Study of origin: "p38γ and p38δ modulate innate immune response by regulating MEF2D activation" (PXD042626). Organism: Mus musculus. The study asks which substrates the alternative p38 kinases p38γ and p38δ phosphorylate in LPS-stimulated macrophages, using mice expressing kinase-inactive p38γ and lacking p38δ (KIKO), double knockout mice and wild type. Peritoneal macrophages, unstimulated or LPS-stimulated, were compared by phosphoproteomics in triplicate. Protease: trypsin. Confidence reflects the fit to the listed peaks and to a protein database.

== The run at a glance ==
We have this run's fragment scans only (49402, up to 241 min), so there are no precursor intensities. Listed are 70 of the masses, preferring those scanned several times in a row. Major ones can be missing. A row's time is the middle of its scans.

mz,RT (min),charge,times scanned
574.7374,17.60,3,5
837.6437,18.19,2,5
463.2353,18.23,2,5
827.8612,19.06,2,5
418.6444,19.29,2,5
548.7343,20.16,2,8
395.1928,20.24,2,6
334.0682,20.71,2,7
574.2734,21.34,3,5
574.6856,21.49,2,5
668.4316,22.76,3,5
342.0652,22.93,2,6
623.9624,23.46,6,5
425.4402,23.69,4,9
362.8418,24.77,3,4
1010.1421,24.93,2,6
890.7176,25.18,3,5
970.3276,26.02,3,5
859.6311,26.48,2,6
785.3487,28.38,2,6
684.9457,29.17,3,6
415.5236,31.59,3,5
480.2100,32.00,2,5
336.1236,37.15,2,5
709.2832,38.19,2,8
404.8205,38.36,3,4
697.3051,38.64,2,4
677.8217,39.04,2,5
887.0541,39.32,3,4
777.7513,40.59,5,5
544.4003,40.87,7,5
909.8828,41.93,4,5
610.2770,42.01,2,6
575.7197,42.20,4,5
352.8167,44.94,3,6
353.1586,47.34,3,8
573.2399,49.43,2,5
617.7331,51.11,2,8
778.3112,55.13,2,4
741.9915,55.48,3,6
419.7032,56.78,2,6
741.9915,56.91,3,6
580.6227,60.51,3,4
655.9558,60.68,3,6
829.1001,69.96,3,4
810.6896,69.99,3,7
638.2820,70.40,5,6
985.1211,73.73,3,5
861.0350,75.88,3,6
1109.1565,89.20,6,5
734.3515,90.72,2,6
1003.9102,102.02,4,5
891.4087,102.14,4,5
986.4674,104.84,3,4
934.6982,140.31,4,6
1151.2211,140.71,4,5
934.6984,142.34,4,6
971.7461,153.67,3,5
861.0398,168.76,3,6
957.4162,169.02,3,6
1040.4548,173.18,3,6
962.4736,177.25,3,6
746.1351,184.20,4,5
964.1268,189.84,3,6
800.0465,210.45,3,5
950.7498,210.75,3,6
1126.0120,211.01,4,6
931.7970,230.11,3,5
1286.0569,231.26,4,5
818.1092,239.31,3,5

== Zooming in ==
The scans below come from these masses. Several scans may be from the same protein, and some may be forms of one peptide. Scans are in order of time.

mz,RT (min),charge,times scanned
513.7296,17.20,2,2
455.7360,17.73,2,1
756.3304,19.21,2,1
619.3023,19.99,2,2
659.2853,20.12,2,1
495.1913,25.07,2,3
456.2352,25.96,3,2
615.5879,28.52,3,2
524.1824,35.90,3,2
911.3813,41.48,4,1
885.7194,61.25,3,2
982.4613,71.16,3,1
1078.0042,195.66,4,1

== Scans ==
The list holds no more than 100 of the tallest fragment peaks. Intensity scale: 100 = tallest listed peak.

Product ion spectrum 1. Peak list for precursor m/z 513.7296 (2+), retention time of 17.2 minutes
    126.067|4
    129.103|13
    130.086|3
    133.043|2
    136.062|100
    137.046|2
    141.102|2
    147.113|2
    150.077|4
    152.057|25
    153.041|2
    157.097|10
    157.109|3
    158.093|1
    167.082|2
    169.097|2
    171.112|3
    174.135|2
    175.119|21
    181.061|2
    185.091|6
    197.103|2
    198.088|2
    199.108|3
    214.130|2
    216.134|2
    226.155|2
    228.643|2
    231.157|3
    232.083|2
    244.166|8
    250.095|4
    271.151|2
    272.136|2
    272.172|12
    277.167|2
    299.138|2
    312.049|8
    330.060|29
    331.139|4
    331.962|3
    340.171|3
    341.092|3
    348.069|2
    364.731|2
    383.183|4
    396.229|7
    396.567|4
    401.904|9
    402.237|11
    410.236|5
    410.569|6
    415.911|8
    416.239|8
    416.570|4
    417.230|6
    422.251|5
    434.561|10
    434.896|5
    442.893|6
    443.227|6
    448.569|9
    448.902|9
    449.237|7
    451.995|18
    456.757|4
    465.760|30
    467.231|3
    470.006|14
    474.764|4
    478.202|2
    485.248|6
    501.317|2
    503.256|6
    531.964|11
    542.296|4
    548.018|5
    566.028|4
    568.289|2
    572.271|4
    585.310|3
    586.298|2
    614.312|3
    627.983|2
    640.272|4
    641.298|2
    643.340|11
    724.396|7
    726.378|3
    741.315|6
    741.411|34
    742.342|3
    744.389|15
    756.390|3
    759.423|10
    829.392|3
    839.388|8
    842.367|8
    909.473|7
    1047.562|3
Peak annotations: y1 at 147.113 | y2 at 244.166 | y5 at 640.272 | y6 at 741.315 | y7 at 842.367 | b2 at 185.091 | y1-18 at 129.103 | y1-17 at 130.086 | y2-18 at 226.155 | y5-98 at 542.296 | y6-98 at 643.340 | y7-98 at 744.389 | b2-18 at 167.082 | a2 at 157.097
Potential peptides:
  SPTTTQS[+79.9663]PK: good, 85%
  SPTTT[+79.9663]QSPK: speculative, 5%
Too few site-determining ions to place the modification firmly.
From: E3 ubiquitin-protein ligase TRIP12 (Trip12, G5E870)

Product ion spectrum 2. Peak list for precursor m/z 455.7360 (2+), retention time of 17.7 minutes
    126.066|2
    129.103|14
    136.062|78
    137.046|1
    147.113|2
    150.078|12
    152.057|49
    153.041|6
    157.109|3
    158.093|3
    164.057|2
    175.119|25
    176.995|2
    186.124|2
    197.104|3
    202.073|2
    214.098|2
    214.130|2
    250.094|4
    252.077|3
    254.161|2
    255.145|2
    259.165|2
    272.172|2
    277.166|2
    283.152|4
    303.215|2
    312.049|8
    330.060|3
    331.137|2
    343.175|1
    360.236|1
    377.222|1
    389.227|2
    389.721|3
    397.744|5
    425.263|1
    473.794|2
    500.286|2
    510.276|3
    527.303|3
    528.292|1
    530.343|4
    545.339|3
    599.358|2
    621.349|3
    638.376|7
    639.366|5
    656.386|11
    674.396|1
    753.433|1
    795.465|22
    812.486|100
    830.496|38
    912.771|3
Peak annotations: y1 at 175.119 | y2 at 303.215 | y3 at 360.236 | y5 at 530.343 | b2 at 214.130 | y1-18 at 157.109 | y1-17 at 158.093 | y6-98 at 599.358 | y7-98 at 656.386 | b2-17 at 197.104 | b3-98 at 283.152 | b6-98 at 510.276 | b7-98 at 638.376
Potential peptides:
  RGS[+79.9663]GLGKR: good, 90%
From: E3 ubiquitin-protein ligase TRIP12 (Trip12, G5E870)

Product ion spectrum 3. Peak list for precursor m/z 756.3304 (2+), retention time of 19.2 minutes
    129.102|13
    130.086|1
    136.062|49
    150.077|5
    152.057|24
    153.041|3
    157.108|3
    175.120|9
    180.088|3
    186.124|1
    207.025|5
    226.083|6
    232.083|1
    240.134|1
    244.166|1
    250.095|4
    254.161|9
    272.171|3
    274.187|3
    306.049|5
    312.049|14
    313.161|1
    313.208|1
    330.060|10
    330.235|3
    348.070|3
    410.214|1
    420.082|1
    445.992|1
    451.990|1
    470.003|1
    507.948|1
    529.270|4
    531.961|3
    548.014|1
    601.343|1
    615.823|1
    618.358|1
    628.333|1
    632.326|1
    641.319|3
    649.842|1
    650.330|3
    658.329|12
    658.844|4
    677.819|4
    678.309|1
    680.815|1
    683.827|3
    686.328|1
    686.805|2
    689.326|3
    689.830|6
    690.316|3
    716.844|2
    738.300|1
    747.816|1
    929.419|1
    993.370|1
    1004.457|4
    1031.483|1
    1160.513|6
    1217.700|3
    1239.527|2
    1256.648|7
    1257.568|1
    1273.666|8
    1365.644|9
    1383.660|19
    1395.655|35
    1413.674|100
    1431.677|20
Peak annotations: y1 at 175.120 | y5 at 632.326 | y9 at 1004.457 | b2 at 254.161 | y1-18 at 157.108 | y8-18 at 929.419 | y11-98 at 1160.513 | y12-98 at 1257.568 | b4-98 at 410.214 | parent-17^2 at 747.816
Potential peptides:
  RPSS[+79.9663]GGEEEEKAR: fair, 65%
  RPS[+79.9663]SGGEEEEKAR: speculative, 25%
Too few site-determining ions to place the modification firmly.
From: Cell cycle and apoptosis regulator protein 2 (Ccar2, Q8VDP4)

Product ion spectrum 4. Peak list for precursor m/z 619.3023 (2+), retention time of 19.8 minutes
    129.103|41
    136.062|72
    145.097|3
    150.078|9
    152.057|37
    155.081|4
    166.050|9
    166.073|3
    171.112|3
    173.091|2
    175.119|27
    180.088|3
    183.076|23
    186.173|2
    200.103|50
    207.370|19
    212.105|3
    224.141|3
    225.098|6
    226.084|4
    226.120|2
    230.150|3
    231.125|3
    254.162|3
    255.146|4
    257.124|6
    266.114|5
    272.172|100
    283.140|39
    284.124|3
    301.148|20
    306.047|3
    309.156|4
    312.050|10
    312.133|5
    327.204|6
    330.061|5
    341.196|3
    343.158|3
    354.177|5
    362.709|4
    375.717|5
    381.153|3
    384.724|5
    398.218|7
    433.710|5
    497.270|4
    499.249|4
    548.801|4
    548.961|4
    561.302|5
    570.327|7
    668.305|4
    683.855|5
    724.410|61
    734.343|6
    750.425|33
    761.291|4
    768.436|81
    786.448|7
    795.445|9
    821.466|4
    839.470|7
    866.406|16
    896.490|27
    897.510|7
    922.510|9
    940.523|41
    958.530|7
Peak annotations: y1 at 175.119 | y2 at 272.172 | y5 at 668.305 | y7 at 866.406 | y7^2 at 433.710 | b2 at 200.103 | b3 at 301.148 | y2-18 at 254.162 | y2-17 at 255.146 | y3-98 at 341.196 | y5-98 at 570.327 | y7-98 at 768.436 | y7-98^2 at 384.724 | y8-98 at 839.470 | y9-98 at 940.523 | b2-17 at 183.076 | b3-18 at 283.140 | b3-17 at 284.124 | b4-18 at 354.177 | internal-TA-28 at 145.097 | internal-TA-18 at 155.081 | internal-TA at 173.091 | internal-TK at 230.150 | internal-PTK at 327.204
Potential peptides:
  AQTAPTKTS[+79.9663]PR: good, 95%
From: E3 ubiquitin-protein ligase TRIP12 (Trip12, G5E870)

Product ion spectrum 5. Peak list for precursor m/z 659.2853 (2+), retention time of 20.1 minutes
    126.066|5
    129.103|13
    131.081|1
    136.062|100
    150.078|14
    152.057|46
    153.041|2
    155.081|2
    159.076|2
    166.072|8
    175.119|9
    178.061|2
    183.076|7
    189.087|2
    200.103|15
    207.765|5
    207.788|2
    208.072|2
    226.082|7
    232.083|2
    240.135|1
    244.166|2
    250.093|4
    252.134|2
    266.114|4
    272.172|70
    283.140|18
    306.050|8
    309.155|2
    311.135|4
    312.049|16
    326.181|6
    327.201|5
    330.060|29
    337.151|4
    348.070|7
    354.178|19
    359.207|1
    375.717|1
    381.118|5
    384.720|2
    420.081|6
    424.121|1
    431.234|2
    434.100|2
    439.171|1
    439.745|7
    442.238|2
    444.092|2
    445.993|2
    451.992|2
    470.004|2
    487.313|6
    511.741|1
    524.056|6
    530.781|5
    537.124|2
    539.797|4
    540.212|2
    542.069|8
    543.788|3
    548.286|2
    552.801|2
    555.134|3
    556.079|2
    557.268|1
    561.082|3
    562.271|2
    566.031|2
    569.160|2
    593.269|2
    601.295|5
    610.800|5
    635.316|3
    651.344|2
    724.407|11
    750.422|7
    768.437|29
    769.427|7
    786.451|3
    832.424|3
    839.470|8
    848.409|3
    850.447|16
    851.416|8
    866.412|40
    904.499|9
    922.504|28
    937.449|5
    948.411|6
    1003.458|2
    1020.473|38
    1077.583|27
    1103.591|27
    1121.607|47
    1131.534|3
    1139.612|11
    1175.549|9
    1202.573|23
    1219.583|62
Relative to scan 4, this peptide measures about 79.97 Da heavier. Recurring here: that scan's b2, y1, y2 and y7. Shifted by that mass: that scan's b3 to 381.118.
Peak annotations: y1 at 175.119 | y2 at 272.172 | y3 at 439.171 | y7 at 866.412 | y8 at 937.449 | b2 at 200.103 | b3 at 381.118 | y4-98 at 442.238 | y7-98 at 768.437 | y7-18 at 848.409 | y7-98^2 at 384.720 | y8-98 at 839.470 | b2-17 at 183.076 | b3-98 at 283.140 | b4-98 at 354.178 | internal-PTK at 327.201
Potential peptides:
  AQT[+79.9663]APTKTS[+79.9663]PR: good, 90%
  AQT[+79.9663]APTKT[+79.9663]SPR: speculative, 5%
Too few site-determining ions to place the modification firmly.
From: E3 ubiquitin-protein ligase TRIP12 (Trip12, G5E870)

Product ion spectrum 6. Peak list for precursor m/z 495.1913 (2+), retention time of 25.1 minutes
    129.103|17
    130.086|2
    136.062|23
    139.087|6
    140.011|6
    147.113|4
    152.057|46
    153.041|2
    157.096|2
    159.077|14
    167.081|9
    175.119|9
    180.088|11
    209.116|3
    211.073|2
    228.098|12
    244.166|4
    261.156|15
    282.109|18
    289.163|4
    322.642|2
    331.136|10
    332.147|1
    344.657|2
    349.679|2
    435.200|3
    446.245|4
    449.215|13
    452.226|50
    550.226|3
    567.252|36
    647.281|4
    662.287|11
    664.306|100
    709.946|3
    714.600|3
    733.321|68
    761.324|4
Peak annotations: y1 at 175.119 | y2 at 289.163 | y3 at 452.226 | y4 at 567.252 | y5 at 664.306 | b2 at 159.077 | y3-17 at 435.200 | y4-17 at 550.226 | y5-17 at 647.281 | y6-98 at 733.321 | b3-98 at 228.098
Potential peptides:
  SAS[+79.9663]PDYNR: firm, 99%
From: E3 ubiquitin-protein ligase TRIP12 (Trip12, G5E870)

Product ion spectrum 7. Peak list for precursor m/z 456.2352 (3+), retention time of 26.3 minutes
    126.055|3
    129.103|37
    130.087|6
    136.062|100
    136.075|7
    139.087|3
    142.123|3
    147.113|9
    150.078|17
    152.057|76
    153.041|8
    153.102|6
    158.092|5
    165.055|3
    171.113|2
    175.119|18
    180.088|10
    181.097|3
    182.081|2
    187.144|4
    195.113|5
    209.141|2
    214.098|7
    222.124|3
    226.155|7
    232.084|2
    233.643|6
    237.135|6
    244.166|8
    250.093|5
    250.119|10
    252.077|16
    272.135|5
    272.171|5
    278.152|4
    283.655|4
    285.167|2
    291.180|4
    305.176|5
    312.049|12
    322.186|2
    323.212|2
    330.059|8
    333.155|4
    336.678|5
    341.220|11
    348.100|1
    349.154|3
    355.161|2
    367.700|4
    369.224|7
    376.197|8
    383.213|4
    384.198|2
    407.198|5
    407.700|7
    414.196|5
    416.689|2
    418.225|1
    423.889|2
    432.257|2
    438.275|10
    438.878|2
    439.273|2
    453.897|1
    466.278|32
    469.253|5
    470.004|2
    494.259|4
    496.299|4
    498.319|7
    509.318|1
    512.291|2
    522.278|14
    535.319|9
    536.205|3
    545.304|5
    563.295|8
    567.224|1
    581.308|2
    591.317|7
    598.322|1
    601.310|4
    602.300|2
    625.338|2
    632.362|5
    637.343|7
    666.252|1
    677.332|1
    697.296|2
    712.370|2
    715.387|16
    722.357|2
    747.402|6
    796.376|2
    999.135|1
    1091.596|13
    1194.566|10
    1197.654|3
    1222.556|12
Peak annotations: y1 at 147.113 | y2 at 244.166 | y3 at 341.220 | y3^2 at 171.113 | y4 at 438.275 | y5 at 535.319 | b2 at 272.135 | b4 at 567.224 | b7^2 at 416.689 | y1-18 at 129.103 | y1-17 at 130.087 | y2-18 at 226.155 | b4-98 at 469.253 | b6-98 at 637.343 | b7-98^2 at 367.700
Potential peptides:
  RDS[+79.9663]KAPPPPPPK: good, 90%
From: Dedicator of cytokinesis protein 5 (Dock5, B2RY04)

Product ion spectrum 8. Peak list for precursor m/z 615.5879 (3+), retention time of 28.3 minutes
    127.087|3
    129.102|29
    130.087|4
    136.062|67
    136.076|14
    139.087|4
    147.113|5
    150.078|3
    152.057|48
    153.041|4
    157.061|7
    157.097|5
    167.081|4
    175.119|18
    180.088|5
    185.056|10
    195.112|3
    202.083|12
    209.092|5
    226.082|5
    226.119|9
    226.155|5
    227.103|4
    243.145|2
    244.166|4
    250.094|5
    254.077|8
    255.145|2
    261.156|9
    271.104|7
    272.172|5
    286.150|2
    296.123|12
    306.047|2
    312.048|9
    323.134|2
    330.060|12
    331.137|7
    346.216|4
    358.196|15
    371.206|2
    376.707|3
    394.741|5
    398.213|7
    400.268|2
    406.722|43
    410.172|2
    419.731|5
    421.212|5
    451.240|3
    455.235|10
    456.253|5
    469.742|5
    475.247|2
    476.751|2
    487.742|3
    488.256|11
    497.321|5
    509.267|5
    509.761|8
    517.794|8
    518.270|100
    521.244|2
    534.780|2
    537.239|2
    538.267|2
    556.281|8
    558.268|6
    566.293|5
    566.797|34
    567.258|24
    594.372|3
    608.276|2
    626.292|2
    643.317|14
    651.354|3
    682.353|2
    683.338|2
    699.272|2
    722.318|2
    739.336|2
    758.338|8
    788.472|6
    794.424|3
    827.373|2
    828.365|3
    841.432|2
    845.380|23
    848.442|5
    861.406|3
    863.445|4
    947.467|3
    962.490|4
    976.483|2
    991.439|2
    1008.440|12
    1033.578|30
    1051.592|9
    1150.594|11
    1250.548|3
Peak annotations: y1 at 147.113 | y2 at 261.156 | y3 at 398.213 | y4 at 455.235 | y5 at 556.281 | y6 at 643.317 | y7 at 758.338 | y8 at 845.380 | y9 at 1008.440 | b2 at 202.083 | y1-18 at 129.102 | y1-17 at 130.087 | y2-18 at 243.145 | y5-18 at 538.267 | y6-17 at 626.292 | y8-18 at 827.373 | b2-17 at 185.056 | b3-98 at 271.104 | b7-98 at 739.336 | imm(Y) at 136.076
Potential peptides:
  SNS[+79.9663]PENKYSDSTGHNK: firm, 99%
From: WW domain-containing adapter protein with coiled-coil (Wac, Q924H7)

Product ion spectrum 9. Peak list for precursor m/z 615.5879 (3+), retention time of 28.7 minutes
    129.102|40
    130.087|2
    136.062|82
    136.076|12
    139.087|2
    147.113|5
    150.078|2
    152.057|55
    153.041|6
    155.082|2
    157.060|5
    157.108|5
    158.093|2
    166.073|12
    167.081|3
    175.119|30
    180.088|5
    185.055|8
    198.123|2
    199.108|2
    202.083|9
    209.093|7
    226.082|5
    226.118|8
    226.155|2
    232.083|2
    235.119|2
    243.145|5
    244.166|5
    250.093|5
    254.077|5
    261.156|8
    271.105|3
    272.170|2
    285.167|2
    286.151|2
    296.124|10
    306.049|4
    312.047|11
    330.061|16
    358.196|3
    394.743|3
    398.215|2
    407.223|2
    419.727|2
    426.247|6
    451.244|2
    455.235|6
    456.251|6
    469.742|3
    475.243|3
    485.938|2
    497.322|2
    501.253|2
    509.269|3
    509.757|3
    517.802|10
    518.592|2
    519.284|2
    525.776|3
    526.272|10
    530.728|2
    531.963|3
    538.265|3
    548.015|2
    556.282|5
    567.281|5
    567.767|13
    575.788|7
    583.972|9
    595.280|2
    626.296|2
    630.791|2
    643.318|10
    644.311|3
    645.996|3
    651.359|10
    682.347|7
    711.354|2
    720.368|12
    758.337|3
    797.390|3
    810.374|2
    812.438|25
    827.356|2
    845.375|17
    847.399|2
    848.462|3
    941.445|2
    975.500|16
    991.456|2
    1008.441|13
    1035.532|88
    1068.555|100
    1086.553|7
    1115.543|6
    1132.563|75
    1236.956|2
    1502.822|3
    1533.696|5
The same precursor as scan 8 and at about the same time. The peaks in common include that scan's y2, y3, y4, y5, y6, y7, y8 and y9.
Peak annotations: y1 at 147.113 | y2 at 261.156 | y3 at 398.215 | y4 at 455.235 | y5 at 556.282 | y6 at 643.318 | y7 at 758.337 | y8 at 845.375 | y9 at 1008.441 | b2 at 202.083 | y1-18 at 129.102 | y1-17 at 130.087 | y2-18 at 243.145 | y6-17 at 626.296 | b2-17 at 185.055 | b3-98 at 271.105 | imm(Y) at 136.076
Potential peptides:
  SNS[+79.9663]PENKYSDSTGHNK: good, 90%
From: WW domain-containing adapter protein with coiled-coil (Wac, Q924H7)

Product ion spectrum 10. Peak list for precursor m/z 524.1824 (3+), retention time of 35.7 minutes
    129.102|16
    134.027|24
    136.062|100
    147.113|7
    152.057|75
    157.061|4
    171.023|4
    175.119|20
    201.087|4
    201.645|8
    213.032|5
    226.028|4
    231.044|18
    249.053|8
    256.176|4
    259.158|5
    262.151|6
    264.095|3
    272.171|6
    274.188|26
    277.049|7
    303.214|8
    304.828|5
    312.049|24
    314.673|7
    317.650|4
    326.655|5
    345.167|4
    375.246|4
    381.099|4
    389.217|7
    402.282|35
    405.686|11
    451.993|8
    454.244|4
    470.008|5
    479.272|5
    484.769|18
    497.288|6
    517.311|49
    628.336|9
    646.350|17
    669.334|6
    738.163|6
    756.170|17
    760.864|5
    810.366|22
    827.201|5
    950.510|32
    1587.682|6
Peak annotations: none
Potential peptides: no reliable match

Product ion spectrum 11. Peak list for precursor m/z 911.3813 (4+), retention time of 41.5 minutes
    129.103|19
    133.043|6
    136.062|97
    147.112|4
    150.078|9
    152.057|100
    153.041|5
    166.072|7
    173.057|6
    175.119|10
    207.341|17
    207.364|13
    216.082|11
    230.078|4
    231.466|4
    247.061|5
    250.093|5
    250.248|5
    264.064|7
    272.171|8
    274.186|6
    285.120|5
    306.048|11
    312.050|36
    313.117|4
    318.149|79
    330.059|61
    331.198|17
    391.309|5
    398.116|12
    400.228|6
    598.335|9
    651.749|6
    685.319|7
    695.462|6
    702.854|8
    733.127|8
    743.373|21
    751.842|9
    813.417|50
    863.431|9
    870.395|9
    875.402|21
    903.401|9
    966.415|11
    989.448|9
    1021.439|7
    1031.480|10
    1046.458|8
Peak annotations: y1 at 147.112 | y3 at 331.198 | y7 at 743.373 | y10 at 1031.480 | y13^2 at 685.319 | y28^3 at 1021.439 | b2 at 173.057 | b3 at 230.078 | y1-18 at 129.103 | b4-18 at 313.117
Potential peptides:
  DGGTSYS[+79.9663]PQENSHNHSALHSSNSHSSNPSNNPSK: speculative, 25%
  DGGTSY[+79.9663]SPQENSHNHSALHSSNSHSSNPSNNPSK: speculative, 10%
Too few site-determining ions to place the modification firmly.
From: WW domain-containing adapter protein with coiled-coil (Wac, Q924H7), if the peptide is right

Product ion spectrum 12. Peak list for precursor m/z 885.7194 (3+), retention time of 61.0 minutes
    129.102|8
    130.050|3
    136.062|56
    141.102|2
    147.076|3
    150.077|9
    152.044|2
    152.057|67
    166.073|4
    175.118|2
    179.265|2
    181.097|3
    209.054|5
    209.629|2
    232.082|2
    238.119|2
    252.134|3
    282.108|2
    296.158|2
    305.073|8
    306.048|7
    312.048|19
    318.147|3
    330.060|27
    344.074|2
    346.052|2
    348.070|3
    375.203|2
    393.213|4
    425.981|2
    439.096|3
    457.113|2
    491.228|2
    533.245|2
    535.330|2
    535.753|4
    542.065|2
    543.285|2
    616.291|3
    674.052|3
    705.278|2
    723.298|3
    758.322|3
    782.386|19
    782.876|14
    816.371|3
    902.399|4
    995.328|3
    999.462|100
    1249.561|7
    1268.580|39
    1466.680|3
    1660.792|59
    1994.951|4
Peak annotations: y1 at 175.118 | y9 at 902.399 | y10 at 999.462 | y11^2 at 535.753 | y13 at 1268.580 | y15 at 1466.680 | y16^2 at 782.386 | y17 at 1660.792 | b9 at 995.328 | y10-18^2 at 491.228 | a2 at 147.076 | internal-TPP at 296.158 | internal-TPPP at 393.213
Potential peptides:
  SSPDS[+79.9663]PENTPPPTPTAPSSGSQHSGR: tentative, 40%
  SS[+79.9663]PDSPENTPPPTPTAPSSGSQHSGR: speculative, 30%
  S[+79.9663]SPDSPENTPPPTPTAPSSGSQHSGR: speculative, 10%
Too few site-determining ions to place the modification firmly.
From: SPT3, SAGA and STAGA complex component (Supt3, B0QZW4)

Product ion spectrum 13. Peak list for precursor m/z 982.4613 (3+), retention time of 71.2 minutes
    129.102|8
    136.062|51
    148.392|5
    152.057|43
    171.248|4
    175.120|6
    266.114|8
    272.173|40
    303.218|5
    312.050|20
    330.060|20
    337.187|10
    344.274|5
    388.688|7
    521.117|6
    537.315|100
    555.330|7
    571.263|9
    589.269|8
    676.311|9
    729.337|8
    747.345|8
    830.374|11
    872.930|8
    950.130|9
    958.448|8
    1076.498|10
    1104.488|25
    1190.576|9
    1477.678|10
Peak annotations: y1 at 175.120 | y2 at 272.173 | b3 at 266.114 | b6 at 589.269 | b7 at 676.311 | b8 at 747.345 | b11 at 1104.488 | y5-98 at 537.315 | b6-18 at 571.263 | b8-18 at 729.337 | b9-18 at 830.374 | b10-18 at 958.448
Potential peptides:
  [-17.0265]-QGPVSHSATQQPVTADKQQSHDPVS[+79.9663]PR: good, 85%
From: WW domain-containing adapter protein with coiled-coil (Wac, Q924H7)

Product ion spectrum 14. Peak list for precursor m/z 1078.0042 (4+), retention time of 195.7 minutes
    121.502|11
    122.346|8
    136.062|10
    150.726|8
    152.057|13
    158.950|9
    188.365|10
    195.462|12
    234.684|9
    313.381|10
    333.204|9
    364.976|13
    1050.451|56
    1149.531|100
Peak annotations: y9 at 1149.531 | b9 at 1050.451
Potential peptides:
  SREDVSNFDPDFIKEEPVLT[+79.9663]PIDEGHLPMINQDEFR: tentative, 60%
From: Protein kinase C eta type (Prkch, P23298), if the peptide is right

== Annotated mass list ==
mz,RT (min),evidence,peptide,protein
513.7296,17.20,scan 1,SPTTTQS[+79.9663]PK (site uncertain),Trip12
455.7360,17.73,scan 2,RGS[+79.9663]GLGKR,Trip12
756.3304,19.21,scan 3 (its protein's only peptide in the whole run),RPSS[+79.9663]GGEEEEKAR (site uncertain),Ccar2 (rests on one peptide)
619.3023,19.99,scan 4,AQTAPTKTS[+79.9663]PR,Trip12
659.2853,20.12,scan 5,AQT[+79.9663]APTKTS[+79.9663]PR (site uncertain),Trip12
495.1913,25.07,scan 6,SAS[+79.9663]PDYNR,Trip12
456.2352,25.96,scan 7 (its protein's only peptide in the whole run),RDS[+79.9663]KAPPPPPPK,Dock5 (rests on one peptide)
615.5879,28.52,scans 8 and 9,SNS[+79.9663]PENKYSDSTGHNK,Wac
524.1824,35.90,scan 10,no label,-
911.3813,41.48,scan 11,DGGTSYS[+79.9663]PQENSHNHSALHSSNSHSSNPSNNPSK (only a guess),"Wac, if the peptide is right"
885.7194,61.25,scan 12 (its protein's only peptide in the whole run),SSPDS[+79.9663]PENTPPPTPTAPSSGSQHSGR (site uncertain),Supt3 (rests on one peptide)
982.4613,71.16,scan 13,[-17.0265]-QGPVSHSATQQPVTADKQQSHDPVS[+79.9663]PR,Wac
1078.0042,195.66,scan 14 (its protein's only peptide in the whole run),SREDVSNFDPDFIKEEPVLT[+79.9663]PIDEGHLPMINQDEFR (uncertain),"Prkch, if the peptide is right (rests on one peptide)"

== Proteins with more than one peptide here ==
- Scans 1, 2, 4, 5 and 6: 4 peptides of E3 ubiquitin-protein ligase TRIP12 (Trip12, G5E870). These scans cover residues 75-82, 338-345, 1063-1071 and 1452-1462 of its 2025 residues.
- Scans 8, 9 and 13: 2 peptides of WW domain-containing adapter protein with coiled-coil (Wac, Q924H7). These scans cover residues 62-77 and 487-513 of its 646 residues. Scan 11 may belong here too.